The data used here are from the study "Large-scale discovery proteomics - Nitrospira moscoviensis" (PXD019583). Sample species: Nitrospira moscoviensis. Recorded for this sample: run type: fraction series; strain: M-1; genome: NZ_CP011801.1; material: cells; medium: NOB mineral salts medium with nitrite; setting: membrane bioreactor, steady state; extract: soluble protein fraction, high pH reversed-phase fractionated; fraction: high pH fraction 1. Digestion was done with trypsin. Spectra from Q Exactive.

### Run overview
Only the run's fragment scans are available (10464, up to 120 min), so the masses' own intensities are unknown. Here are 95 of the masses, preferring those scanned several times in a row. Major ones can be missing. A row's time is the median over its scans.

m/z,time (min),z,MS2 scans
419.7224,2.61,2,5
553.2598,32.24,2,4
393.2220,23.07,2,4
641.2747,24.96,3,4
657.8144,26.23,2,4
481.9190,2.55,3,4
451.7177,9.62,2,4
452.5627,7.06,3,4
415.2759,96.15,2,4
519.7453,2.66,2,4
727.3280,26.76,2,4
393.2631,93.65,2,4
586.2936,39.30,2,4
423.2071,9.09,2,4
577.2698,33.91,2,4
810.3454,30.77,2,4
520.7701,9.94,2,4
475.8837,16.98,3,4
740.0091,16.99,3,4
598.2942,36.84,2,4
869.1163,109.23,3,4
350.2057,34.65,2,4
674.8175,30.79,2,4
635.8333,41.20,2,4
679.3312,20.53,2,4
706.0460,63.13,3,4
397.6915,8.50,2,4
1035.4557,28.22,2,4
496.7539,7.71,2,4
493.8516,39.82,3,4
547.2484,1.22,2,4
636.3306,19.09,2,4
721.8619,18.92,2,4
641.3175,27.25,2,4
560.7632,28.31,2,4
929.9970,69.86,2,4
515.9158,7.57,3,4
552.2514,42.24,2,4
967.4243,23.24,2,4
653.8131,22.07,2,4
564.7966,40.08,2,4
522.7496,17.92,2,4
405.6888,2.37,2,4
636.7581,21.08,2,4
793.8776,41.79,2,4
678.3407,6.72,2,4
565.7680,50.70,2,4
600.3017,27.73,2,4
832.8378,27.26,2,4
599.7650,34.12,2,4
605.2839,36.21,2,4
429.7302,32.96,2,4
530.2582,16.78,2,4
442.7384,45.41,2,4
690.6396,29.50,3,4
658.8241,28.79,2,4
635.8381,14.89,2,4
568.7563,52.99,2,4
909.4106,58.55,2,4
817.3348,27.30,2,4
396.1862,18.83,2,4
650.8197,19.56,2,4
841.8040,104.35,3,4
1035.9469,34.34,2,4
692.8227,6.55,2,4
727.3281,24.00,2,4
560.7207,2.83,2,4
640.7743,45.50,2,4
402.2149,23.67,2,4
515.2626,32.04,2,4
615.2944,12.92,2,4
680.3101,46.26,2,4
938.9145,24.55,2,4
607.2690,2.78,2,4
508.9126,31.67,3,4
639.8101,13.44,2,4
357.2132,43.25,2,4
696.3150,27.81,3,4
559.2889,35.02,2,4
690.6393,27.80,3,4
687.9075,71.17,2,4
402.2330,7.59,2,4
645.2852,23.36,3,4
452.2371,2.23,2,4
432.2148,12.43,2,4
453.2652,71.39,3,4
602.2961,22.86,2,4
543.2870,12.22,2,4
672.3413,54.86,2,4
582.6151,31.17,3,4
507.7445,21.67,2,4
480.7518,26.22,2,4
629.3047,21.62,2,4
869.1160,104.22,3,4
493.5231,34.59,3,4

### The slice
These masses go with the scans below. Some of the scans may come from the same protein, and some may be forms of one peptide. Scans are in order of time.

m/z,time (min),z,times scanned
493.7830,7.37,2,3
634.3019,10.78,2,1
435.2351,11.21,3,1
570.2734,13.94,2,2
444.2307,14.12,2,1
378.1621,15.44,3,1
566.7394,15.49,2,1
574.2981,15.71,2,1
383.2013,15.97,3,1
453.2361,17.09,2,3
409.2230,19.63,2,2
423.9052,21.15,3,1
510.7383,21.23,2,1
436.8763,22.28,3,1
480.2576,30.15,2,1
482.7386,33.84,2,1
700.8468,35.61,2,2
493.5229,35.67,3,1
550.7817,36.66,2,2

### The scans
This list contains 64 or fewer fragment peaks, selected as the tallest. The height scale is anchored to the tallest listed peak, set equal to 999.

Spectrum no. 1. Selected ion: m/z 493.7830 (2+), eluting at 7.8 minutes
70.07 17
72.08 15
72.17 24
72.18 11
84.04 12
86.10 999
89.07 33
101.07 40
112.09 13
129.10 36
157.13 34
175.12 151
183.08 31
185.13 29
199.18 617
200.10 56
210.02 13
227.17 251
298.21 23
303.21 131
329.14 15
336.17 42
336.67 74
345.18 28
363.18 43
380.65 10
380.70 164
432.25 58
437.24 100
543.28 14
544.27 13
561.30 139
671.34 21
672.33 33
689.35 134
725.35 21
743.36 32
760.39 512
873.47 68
Best hit: LLAQEEKR
Reliability: 0.99
Annotated peaks:
- 84.04: Imm-E-18
- 86.10: Imm-L/I
- 101.07: Imm-Q
- 112.09: Imm-R-17
- 157.13: int(LA-28)
- 175.12: y1
- 185.13: int(LA)
- 199.18: a2
- 200.10: int(AQ)
- 227.17: b2
- 298.21: b3
- 303.21: y2
- 329.14: int(AQE)
- 336.17: y5-18^2+
- 336.67: y5-17^2+
- 345.18: y5^2+
- 380.70: y6^2+
- 432.25: y3
- 437.24: y7^2+
- 543.28: y4-18
- 544.27: y4-17
- 561.30: y4
- 671.34: y5-18
- 672.33: y5-17
- 689.35: y5
- 743.36: y6-17
- 760.39: y6
- 873.47: y7

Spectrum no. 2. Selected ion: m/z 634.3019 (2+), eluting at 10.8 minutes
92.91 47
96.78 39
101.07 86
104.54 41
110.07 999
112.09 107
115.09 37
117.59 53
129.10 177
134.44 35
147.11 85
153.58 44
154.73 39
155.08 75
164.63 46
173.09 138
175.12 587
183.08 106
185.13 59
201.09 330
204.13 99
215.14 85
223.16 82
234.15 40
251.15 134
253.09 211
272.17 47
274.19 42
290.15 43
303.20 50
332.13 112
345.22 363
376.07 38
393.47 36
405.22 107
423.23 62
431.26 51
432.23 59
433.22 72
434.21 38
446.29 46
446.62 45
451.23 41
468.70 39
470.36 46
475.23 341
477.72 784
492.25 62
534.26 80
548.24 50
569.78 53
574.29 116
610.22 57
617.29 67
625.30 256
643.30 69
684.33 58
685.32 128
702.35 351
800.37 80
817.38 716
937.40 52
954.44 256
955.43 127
Best hit: EALHDQNDAVR
Reliability: 0.99
Annotated peaks:
- 101.07: Imm-Q
- 110.07: Imm-H
- 112.09: Imm-R-17
- 173.09: a2
- 175.12: y1
- 183.08: b2-18
- 185.13: int(AL)
- 201.09: b2
- 223.16: int(LH-28)
- 251.15: int(LH)
- 253.09: int(HD)
- 274.19: y2
- 345.22: y3
- 423.23: a4
- 433.22: b4-18
- 451.23: b4
- 477.72: y8^2+
- 534.26: y9^2+
- 548.24: b5-18
- 569.78: y10^2+
- 574.29: y5
- 625.30: precursor-18^2+
- 685.32: y6-17
- 702.35: y6
- 817.38: y7
- 937.40: y8-17
- 954.44: y8

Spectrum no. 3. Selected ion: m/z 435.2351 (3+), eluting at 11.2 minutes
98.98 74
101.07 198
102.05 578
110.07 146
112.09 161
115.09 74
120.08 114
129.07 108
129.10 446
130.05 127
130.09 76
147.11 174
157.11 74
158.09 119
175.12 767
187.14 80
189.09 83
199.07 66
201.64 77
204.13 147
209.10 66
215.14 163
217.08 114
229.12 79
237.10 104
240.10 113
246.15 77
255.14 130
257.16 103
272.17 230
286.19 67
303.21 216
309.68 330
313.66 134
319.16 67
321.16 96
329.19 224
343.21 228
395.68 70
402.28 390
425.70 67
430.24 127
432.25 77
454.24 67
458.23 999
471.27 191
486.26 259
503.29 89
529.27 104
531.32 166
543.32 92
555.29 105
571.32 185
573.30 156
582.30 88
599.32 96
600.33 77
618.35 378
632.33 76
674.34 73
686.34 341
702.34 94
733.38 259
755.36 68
Best hit: RTAELDSEVKR
Reliability: 0.99
Annotated peaks:
- 102.05: Imm-E
- 112.09: Imm-R-17
- 157.11: y1-18
- 158.09: y1-17
- 175.12: y1
- 189.09: int(SE-28)
- 199.07: int(SE-18)
- 201.64: y3^2+
- 217.08: int(SE)
- 229.12: int(LD)
- 257.16: y4-18^2+
- 286.19: y2-17
- 303.21: y2
- 309.68: y5^2+
- 329.19: b3
- 402.28: y3
- 430.24: a4
- 458.23: b4
- 531.32: y4
- 543.32: a5
- 571.32: b5
- 618.35: y5
- 686.34: b6
- 733.38: y6
- 755.36: b7-18
Probably mixed in: RITDSEQQAPR/3 at m/z 434.22, with y2 272.17, y3 343.21, y4 471.27, b4 486.26, b5 573.30, y5 599.32, b6 702.34

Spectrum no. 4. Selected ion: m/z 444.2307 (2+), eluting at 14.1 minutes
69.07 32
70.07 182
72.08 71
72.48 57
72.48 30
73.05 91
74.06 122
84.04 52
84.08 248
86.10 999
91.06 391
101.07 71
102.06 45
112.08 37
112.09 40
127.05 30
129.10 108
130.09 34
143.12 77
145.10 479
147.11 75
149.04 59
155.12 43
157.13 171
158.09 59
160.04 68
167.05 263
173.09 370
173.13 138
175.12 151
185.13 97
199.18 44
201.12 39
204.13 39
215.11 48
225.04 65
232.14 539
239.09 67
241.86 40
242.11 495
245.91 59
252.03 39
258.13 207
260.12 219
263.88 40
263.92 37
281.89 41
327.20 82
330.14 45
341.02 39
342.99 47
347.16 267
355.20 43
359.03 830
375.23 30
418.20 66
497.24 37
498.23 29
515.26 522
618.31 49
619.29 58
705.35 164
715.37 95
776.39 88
Best hit: TASIPAN[+0.9840]GR
Reliability: 0.99
Annotated peaks:
- 70.07: Imm-P
- 74.06: a1
- 86.10: Imm-L/I
- 112.09: Imm-R-17
- 145.10: a2
- 158.09: y1-17
- 173.09: b2
- 173.13: int(SI-28)
- 175.12: y1
- 201.12: int(SI)
- 215.11: y2-17
- 232.14: y2
- 242.11: b3-18
- 258.13: y5^2+
- 260.12: b3
- 330.14: y3-17
- 347.16: y3
- 355.20: b4-18
- 418.20: y4
- 498.23: y5-17
- 515.26: y5
- 715.37: y7

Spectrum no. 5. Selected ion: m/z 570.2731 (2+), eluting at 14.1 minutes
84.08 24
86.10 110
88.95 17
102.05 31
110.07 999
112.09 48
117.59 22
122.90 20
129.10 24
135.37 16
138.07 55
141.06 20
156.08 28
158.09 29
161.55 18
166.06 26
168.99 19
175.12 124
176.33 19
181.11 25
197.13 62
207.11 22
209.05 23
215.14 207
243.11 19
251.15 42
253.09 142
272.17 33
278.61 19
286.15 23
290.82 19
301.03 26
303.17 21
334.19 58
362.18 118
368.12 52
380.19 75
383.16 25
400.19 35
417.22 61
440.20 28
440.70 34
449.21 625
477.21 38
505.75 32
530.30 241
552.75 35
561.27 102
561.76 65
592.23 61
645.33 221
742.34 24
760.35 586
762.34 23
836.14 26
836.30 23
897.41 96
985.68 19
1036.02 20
Best hit: ELHDDINQR
Reliability: 0.99
Annotated peaks:
- 86.10: Imm-L/I
- 102.05: a1
- 110.07: Imm-H
- 112.09: Imm-R-17
- 158.09: y1-17
- 175.12: y1
- 215.14: a2
- 243.11: int(NQ)
- 251.15: int(LH)
- 253.09: int(HD)
- 286.15: y2-17
- 303.17: y2
- 362.18: b3-18
- 368.12: int(HDD)
- 380.19: b3
- 400.19: y3-17
- 417.22: y3
- 440.20: y7-18^2+
- 440.70: y7-17^2+
- 449.21: y7^2+
- 477.21: b4-18
- 505.75: y8^2+
- 530.30: y4
- 561.27: precursor-18^2+
- 561.76: precursor-17^2+
- 592.23: b5-18
- 645.33: y5
- 742.34: y6-18
- 760.35: y6
- 897.41: y7

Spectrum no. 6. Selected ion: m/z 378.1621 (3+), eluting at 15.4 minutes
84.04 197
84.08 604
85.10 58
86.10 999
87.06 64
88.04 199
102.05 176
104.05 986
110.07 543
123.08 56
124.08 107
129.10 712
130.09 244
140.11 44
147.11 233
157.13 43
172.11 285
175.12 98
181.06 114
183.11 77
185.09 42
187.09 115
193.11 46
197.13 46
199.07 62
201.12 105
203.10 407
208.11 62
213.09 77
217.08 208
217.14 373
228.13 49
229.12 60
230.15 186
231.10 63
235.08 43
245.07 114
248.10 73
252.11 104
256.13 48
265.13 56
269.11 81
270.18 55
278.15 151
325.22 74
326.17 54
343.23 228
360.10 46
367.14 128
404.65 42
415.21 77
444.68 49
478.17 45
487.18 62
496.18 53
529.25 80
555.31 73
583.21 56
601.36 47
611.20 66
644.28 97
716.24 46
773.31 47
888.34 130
Best hit: MLDEDNHMK
Reliability: 0.99
Annotated peaks:
- 84.04: Imm-E-18
- 84.08: Imm-K-17
- 86.10: Imm-L/I
- 87.06: Imm-N
- 88.04: Imm-D
- 102.05: Imm-E
- 104.05: Imm-M
- 110.07: Imm-H
- 129.10: y1-18
- 130.09: y1-17
- 147.11: y1
- 201.12: int(LD-28)
- 208.11: y3^2+
- 217.08: int(DE-28)
- 217.14: a2
- 229.12: int(LD)
- 245.07: int(DE)
- 252.11: int(NH)
- 265.13: y4^2+
- 269.11: int(HM)
- 278.15: y2
- 360.10: int(DED)
- 367.14: int(DNH)
- 415.21: y3
- 444.68: y7^2+
- 496.18: int(EDNH)
- 529.25: y4
- 644.28: y5
- 773.31: y6
- 888.34: y7

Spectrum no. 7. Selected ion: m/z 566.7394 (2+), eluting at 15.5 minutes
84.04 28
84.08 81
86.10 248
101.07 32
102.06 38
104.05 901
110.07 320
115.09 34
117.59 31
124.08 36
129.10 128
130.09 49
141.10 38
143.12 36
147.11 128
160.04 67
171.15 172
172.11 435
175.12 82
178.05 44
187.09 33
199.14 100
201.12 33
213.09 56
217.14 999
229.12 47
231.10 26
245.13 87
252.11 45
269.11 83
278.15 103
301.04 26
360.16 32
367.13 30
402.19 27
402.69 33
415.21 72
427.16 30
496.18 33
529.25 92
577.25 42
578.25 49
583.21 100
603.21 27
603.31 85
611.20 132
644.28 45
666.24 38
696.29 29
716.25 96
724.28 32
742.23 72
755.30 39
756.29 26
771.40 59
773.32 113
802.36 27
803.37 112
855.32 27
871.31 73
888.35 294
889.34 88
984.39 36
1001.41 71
Same neutral mass as scan 6, at another charge and at about the same time. Shared peaks include that scan's y1, y2, y3, y4, y5, y6 and y7.
Best hit: MLDEDNHMK
Reliability: 0.99
Annotated peaks:
- 84.04: Imm-E-18
- 84.08: Imm-K-17
- 86.10: Imm-L/I
- 102.06: Imm-E
- 104.05: Imm-M
- 110.07: Imm-H
- 129.10: y1-18
- 130.09: y1-17
- 147.11: y1
- 201.12: int(LD-28)
- 217.14: a2
- 229.12: int(LD)
- 245.13: b2
- 252.11: int(NH)
- 269.11: int(HM)
- 278.15: y2
- 360.16: b3
- 367.13: int(DNH)
- 415.21: y3
- 496.18: int(EDNH)
- 529.25: y4
- 644.28: y5
- 755.30: y6-18
- 756.29: y6-17
- 773.32: y6
- 855.32: b7
- 871.31: y7-17
- 888.35: y7
- 984.39: y8-17

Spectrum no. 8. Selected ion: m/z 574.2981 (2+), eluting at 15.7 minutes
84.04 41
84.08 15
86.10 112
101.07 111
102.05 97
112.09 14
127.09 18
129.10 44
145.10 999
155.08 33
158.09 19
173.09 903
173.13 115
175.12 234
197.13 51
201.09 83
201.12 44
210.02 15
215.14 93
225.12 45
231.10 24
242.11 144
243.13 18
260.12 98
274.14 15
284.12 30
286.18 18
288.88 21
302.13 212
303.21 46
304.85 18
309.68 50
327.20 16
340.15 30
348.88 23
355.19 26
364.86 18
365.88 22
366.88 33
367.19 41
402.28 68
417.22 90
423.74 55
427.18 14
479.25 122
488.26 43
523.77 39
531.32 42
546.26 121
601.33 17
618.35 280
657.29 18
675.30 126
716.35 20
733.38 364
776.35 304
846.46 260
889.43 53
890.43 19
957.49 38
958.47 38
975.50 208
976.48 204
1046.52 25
Relative to scan 3, this peptide measures about 156.10 Da lighter. Shared peaks include that scan's y1, y2, y3, y4, y5, y5^2+ and y6. Shifted by that mass: scan 3's b3 to 173.09 (b2 here), b4 to 302.13 (b3 here).
Best hit: TAELDSEVKR
Reliability: 0.99
Annotated peaks:
- 84.04: Imm-E-18
- 84.08: Imm-K-17
- 86.10: Imm-L/I
- 102.05: Imm-E
- 112.09: Imm-R-17
- 145.10: a2
- 155.08: b2-18
- 158.09: y1-17
- 173.09: b2
- 175.12: y1
- 201.09: int(AE)
- 215.14: int(EL-28)
- 225.12: int(EL-18)
- 243.13: int(EL)
- 274.14: a3
- 284.12: b3-18
- 286.18: y2-17
- 302.13: b3
- 303.21: y2
- 309.68: y5^2+
- 367.19: y6^2+
- 402.28: y3
- 423.74: y7^2+
- 479.25: y8-18^2+
- 488.26: y8^2+
- 523.77: y9^2+
- 531.32: y4
- 601.33: y5-17
- 618.35: y5
- 716.35: y6-17
- 733.38: y6
- 846.46: y7
- 957.49: y8-18
- 975.50: y8
Probably mixed in: TASLTEEGNAR/2 at m/z 574.78, with b3 260.12, y4 417.22, y5 546.26, y6 675.30, y7 776.35, y8 889.43

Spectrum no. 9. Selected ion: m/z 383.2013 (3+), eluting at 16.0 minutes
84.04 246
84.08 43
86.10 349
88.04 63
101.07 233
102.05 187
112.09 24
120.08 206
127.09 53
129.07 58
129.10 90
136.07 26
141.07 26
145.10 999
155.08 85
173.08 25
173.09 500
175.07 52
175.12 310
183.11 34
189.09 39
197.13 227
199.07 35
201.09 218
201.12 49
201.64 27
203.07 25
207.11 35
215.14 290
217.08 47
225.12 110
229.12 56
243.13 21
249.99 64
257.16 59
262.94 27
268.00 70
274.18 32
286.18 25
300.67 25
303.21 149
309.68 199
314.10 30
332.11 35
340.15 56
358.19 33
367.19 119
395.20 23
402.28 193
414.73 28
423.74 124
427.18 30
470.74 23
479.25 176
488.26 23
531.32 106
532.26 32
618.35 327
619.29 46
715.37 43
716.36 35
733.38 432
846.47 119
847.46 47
The same neutral mass as scan 8, at another charge and at about the same time. Shared peaks include scan 8's y4, y5, y5^2+, y6, y6^2+, y7, y7^2+ and y8^2+.
Best hit: TAELDSEVKR
Reliability: 0.99
Annotated peaks:
- 84.04: Imm-E-18
- 84.08: Imm-K-17
- 86.10: Imm-L/I
- 88.04: Imm-D
- 102.05: Imm-E
- 112.09: Imm-R-17
- 145.10: a2
- 155.08: b2-18
- 173.09: b2
- 175.07: int(DS-28)
- 175.12: y1
- 189.09: int(SE-28)
- 199.07: int(SE-18)
- 201.09: int(AE)
- 201.12: int(LD-28)
- 201.64: y3^2+
- 203.07: int(DS)
- 215.14: int(EL-28)
- 217.08: int(SE)
- 225.12: int(EL-18)
- 229.12: int(LD)
- 243.13: int(EL)
- 257.16: y4-18^2+
- 286.18: y2-17
- 300.67: y5-18^2+
- 303.21: y2
- 309.68: y5^2+
- 314.10: int(DSE-18)
- 332.11: int(DSE)
- 358.19: y6-18^2+
- 367.19: y6^2+
- 402.28: y3
- 414.73: y7-18^2+
- 423.74: y7^2+
- 479.25: y8-18^2+
- 488.26: y8^2+
- 531.32: y4
- 618.35: y5
- 715.37: y6-18
- 716.36: y6-17
- 733.38: y6
- 846.47: y7

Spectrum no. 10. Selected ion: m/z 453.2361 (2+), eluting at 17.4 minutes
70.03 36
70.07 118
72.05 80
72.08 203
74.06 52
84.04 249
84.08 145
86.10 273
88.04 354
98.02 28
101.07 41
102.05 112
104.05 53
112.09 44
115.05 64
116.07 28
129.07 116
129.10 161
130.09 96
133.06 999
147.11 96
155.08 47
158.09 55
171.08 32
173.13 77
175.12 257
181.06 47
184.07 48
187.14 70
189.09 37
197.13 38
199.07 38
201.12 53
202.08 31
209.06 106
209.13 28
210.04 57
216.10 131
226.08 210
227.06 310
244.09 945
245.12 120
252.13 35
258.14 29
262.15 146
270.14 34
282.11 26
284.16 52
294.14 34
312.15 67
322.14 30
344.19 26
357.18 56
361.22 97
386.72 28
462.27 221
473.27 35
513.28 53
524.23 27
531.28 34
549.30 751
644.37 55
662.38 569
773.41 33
Best hit: DQLSTVSR
Reliability: 0.99
Annotated peaks:
- 72.08: Imm-V
- 74.06: Imm-T
- 84.04: Imm-Q-17
- 86.10: Imm-L/I
- 88.04: a1
- 101.07: Imm-Q
- 112.09: Imm-R-17
- 158.09: y1-17
- 171.08: int(ST-18)
- 173.13: int(LS-28)
- 175.12: y1
- 189.09: int(ST)
- 201.12: int(LS)
- 216.10: a2
- 226.08: b2-18
- 227.06: b2-17
- 244.09: b2
- 245.12: y2-17
- 262.15: y2
- 344.19: y3-17
- 357.18: b3
- 361.22: y3
- 386.72: y7-18^2+
- 462.27: y4
- 531.28: y5-18
- 549.30: y5
- 644.37: y6-18
- 662.38: y6
- 773.41: y7-17

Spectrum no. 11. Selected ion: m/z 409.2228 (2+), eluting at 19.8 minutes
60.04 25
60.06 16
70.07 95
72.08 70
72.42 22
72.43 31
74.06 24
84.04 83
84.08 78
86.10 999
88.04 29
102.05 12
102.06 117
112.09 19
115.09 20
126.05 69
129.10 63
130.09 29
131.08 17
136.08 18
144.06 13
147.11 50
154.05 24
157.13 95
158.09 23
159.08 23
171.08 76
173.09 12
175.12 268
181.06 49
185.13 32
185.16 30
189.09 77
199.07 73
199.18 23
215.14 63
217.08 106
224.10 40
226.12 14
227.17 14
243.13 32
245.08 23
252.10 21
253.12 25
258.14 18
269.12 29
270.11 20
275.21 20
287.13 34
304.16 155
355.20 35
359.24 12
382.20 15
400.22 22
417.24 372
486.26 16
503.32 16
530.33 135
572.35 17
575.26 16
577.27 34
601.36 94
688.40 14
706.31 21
Best hit: ESALLER
Reliability: 0.99
Annotated peaks:
- 60.04: Imm-S
- 84.04: Imm-E-18
- 86.10: Imm-L/I
- 102.06: a1
- 112.09: Imm-R-17
- 131.08: int(SA-28)
- 157.13: int(AL-28)
- 158.09: y1-17
- 159.08: int(SA)
- 175.12: y1
- 185.13: int(AL)
- 189.09: a2
- 199.07: b2-18
- 199.18: int(LL-28)
- 215.14: int(LE-28)
- 217.08: b2
- 227.17: int(LL)
- 243.13: int(LE)
- 270.11: b3-18
- 287.13: y2-17
- 304.16: y2
- 400.22: precursor-18^2+
- 417.24: y3
- 530.33: y4
- 601.36: y5
- 688.40: y6

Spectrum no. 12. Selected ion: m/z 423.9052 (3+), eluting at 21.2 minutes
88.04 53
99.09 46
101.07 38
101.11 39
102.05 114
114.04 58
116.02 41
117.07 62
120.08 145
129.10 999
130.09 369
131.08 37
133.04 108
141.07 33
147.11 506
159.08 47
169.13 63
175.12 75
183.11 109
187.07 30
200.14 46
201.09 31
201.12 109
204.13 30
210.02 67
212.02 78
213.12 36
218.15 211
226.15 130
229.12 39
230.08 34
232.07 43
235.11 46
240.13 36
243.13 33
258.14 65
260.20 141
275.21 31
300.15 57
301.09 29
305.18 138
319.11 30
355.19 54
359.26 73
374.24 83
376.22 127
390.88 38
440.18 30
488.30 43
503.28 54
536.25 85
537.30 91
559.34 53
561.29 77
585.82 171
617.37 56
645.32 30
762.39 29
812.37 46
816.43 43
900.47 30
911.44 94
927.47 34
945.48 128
Best hit: VPKEQEAEVLK
Reliability: 0.99
Annotated peaks:
- 101.07: Imm-Q
- 101.11: Imm-K
- 102.05: Imm-E
- 129.10: y1-18
- 130.09: y1-17
- 147.11: y1
- 169.13: a2
- 260.20: y2
- 300.15: int(AEV)
- 355.19: int(PKE)
- 359.26: y3
- 390.88: y10^3+
- 488.30: y4
- 537.30: y9^2+
- 559.34: y5
- 585.82: y10^2+
- 816.43: y7
- 911.44: b8
- 927.47: y8-18
- 945.48: y8

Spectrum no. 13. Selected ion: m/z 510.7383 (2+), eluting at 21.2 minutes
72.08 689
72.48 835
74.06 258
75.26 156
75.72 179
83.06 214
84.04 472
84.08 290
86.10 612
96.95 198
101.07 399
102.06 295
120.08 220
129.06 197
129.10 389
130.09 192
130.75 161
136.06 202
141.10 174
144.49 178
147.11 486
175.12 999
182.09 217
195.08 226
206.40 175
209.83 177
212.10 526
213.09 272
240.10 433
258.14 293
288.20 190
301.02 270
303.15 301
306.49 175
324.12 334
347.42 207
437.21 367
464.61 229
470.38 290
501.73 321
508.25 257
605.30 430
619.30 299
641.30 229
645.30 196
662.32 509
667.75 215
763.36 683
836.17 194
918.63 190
Best hit: QETGPAFDR
Reliability: 0.98
Annotated peaks:
- 74.06: Imm-T
- 84.04: Imm-E-18
- 101.07: a1
- 102.06: Imm-E
- 120.08: Imm-F
- 175.12: y1
- 240.10: b2-18
- 303.15: y5^2+
- 437.21: y3
- 501.73: precursor-18^2+
- 508.25: y4
- 605.30: y5
- 645.30: y6-17
- 662.32: y6
- 763.36: y7

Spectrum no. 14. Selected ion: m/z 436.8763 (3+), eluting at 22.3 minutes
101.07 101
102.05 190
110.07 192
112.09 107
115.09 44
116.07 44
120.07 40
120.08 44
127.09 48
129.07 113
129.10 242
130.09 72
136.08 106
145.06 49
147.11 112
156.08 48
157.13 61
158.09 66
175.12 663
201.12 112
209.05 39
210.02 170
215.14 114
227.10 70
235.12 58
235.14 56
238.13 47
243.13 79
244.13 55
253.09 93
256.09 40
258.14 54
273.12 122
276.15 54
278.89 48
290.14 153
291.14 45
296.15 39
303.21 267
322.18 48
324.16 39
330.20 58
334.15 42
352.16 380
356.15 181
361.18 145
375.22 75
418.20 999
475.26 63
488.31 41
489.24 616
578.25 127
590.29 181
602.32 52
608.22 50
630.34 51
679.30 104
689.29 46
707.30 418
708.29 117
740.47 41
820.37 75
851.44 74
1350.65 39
Best hit: VDHPEELAGADR
Reliability: 0.99
Annotated peaks:
- 101.07: int(AG-28)
- 102.05: Imm-E
- 110.07: Imm-H
- 112.09: Imm-R-17
- 129.07: int(AG)
- 158.09: y1-17
- 175.12: y1
- 215.14: int(EL-28)
- 227.10: int(PE)
- 235.12: int(HP)
- 243.13: int(EL)
- 253.09: int(DH)
- 273.12: y2-17
- 290.14: y2
- 324.16: a3
- 334.15: b3-18
- 352.16: b3
- 356.15: int(PEE)
- 361.18: y3
- 418.20: y4
- 489.24: y5
- 578.25: b5
- 602.32: y6
- 689.29: b6-18
- 707.30: b6
- 820.37: b7

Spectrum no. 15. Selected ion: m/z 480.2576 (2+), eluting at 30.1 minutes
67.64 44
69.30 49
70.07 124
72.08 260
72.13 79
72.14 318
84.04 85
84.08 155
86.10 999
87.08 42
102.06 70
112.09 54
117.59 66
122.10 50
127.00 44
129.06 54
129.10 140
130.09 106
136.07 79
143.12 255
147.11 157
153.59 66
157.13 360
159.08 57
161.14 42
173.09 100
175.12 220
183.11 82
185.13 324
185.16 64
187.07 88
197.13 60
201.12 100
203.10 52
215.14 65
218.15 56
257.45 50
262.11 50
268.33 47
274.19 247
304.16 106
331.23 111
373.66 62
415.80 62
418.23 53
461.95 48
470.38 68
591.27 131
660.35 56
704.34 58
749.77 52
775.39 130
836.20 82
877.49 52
Best hit: LAAISDDVR
Reliability: 0.95
Annotated peaks:
- 72.08: Imm-V
- 86.10: Imm-L/I
- 112.09: Imm-R-17
- 157.13: a2
- 175.12: y1
- 183.11: int(IS-18)
- 185.13: b2
- 201.12: int(IS)
- 274.19: y2
- 591.27: y5
- 704.34: y6
- 775.39: y7

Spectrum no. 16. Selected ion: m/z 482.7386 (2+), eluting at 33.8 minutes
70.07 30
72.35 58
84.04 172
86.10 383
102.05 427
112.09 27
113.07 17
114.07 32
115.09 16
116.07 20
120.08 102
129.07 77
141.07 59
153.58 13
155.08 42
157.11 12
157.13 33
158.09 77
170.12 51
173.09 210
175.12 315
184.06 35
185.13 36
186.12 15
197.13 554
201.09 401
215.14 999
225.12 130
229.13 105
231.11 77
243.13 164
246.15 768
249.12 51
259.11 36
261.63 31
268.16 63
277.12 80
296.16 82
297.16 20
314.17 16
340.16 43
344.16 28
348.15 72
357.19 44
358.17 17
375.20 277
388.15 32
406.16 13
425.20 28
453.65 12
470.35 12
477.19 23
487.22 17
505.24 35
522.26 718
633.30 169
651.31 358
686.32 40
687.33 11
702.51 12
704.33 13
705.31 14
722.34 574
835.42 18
Best hit: ELAEFEAR
Reliability: 0.99
Annotated peaks:
- 84.04: Imm-E-18
- 86.10: Imm-L/I
- 102.05: a1
- 112.09: Imm-R-17
- 120.08: Imm-F
- 157.11: y1-18
- 157.13: int(LA-28)
- 158.09: y1-17
- 173.09: int(AE-28)
- 175.12: y1
- 185.13: int(LA)
- 201.09: int(AE)
- 215.14: a2
- 225.12: b2-18
- 229.13: y2-17
- 243.13: b2
- 246.15: y2
- 249.12: int(EF-28)
- 259.11: int(EF-18)
- 261.63: y4^2+
- 277.12: int(EF)
- 296.16: b3-18
- 314.17: b3
- 348.15: int(AEF)
- 357.19: y3-18
- 358.17: y3-17
- 375.20: y3
- 388.15: int(EFE-18)
- 406.16: int(EFE)
- 425.20: b4-18
- 477.19: int(AEFE)
- 505.24: y4-17
- 522.26: y4
- 633.30: y5-18
- 651.31: y5
- 704.33: y6-18
- 705.31: y6-17
- 722.34: y6
- 835.42: y7

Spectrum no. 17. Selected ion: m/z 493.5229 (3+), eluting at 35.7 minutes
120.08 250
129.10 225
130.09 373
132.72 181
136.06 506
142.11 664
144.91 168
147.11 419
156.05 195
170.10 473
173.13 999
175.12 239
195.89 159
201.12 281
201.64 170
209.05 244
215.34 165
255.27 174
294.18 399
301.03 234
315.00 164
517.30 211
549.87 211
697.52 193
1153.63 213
Best hit: no reliable match

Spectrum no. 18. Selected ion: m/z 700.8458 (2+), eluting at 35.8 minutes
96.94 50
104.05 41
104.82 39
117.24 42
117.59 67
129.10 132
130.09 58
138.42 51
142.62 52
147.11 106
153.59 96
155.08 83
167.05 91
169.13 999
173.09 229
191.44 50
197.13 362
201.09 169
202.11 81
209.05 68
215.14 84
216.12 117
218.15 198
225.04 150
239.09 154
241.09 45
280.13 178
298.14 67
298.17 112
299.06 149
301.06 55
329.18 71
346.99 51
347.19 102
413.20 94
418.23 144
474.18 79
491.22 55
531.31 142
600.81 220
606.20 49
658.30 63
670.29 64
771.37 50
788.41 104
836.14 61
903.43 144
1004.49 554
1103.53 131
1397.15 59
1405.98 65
Best hit: EAPVTDQELAEAK
Reliability: 0.99
Annotated peaks:
- 129.10: y1-18
- 130.09: y1-17
- 147.11: y1
- 173.09: a2
- 201.09: b2
- 218.15: y2
- 280.13: b3-18
- 298.14: b3
- 298.17: int(PVT)
- 329.18: y3-18
- 347.19: y3
- 413.20: int(PVTD)
- 418.23: y4
- 474.18: int(TDQE)
- 531.31: y5
- 600.81: y11^2+
- 771.37: y7-17
- 788.41: y7
- 903.43: y8
- 1004.49: y9

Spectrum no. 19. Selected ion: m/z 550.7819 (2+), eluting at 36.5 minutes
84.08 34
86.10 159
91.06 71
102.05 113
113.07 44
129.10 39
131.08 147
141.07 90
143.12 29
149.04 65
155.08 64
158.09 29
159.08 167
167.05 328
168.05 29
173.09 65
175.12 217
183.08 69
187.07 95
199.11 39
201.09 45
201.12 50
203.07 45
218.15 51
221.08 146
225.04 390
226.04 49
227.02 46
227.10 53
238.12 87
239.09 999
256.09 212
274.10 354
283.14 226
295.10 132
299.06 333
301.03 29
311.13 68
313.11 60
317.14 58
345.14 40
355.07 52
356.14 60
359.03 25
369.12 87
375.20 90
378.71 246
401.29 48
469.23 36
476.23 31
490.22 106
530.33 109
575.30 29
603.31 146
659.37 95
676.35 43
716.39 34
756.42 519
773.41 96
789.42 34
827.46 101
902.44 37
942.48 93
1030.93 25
Best hit: ASDAPEEILR
Reliability: 0.99
Annotated peaks:
- 86.10: Imm-L/I
- 102.05: Imm-E
- 131.08: a2
- 141.07: b2-18
- 158.09: y1-17
- 159.08: b2
- 175.12: y1
- 256.09: b3-18
- 274.10: b3
- 317.14: a4
- 345.14: b4
- 356.14: int(PEE)
- 378.71: y6^2+
- 401.29: y3
- 469.23: int(PEEI)
- 530.33: y4
- 659.37: y5
- 756.42: y6
- 827.46: y7
- 942.48: y8
Probably mixed in: EAEGLLDAER/2 at m/z 551.77, with b2 201.09, y3 375.20, y4 490.22, y5 603.31, y6 716.39, y7 773.41

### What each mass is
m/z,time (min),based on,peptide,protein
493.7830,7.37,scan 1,LLAQEEKR,LysM domain-containing protein (A0A0K2GCW8)
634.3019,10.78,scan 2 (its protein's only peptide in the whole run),EALHDQNDAVR,HEAT repeat domain-containing protein (A0A0K2GGG0) (rests on one peptide)
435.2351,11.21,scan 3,RTAELDSEVKR,LysM domain-containing protein (A0A0K2GCW8)
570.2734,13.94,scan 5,ELHDDINQR,Oxygen sensor histidine kinase NreB (A0A0K2GHM4)
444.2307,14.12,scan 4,TASIPAN[+0.9840]GR,"UDP-2,3-diacylglucosamine pyrophosphatase (A0A0K2GH48)"
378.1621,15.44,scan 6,MLDEDNHMK,secD
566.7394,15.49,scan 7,MLDEDNHMK,secD
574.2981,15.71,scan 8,TAELDSEVKR,LysM domain-containing protein (A0A0K2GCW8)
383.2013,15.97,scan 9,TAELDSEVKR,LysM domain-containing protein (A0A0K2GCW8)
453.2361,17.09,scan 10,DQLSTVSR,Putative Tol-Pal system protein YbgF (A0A0K2GGJ8)
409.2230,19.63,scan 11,ESALLER,LysM domain-containing protein (A0A0K2GCW8)
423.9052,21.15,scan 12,VPKEQEAEVLK,secD
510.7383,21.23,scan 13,QETGPAFDR,VWFA domain-containing protein (A0A0K2GAG4)
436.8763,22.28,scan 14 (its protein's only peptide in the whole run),VDHPEELAGADR,"Putative transcriptional regulator, XRE family (A0A0K2GF29) (rests on one peptide)"
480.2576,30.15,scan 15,LAAISDDVR,Oxygen sensor histidine kinase NreB (A0A0K2GHM4)
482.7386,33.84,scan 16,ELAEFEAR,LysM domain-containing protein (A0A0K2GCW8)
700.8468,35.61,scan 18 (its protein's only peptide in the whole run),EAPVTDQELAEAK,"Putative Zn-dependent peptidase, M16 family (A0A0K2GIW3) (rests on one peptide)"
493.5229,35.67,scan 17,unassigned,-
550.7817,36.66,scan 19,ASDAPEEILR,gmk

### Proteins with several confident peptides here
- Scans 1, 3, 8, 9, 11 and 16: 5 peptides of LysM domain-containing protein (NITMOv2_2298, A0A0K2GCW8). These scans cover residues 52-69, 73-80 and 107-113 of its 218 residues.
- Scans 5 and 15: 2 peptides of Oxygen sensor histidine kinase NreB (NITMOv2_4037, A0A0K2GHM4). These scans cover residues 299-307 and 340-348 of its 504 residues.
- Scans 6, 7 and 12: 2 peptides of Protein translocase subunit SecD (secD, A0A0K2GGE0). These scans cover residues 209-217 and 224-234 of its 547 residues.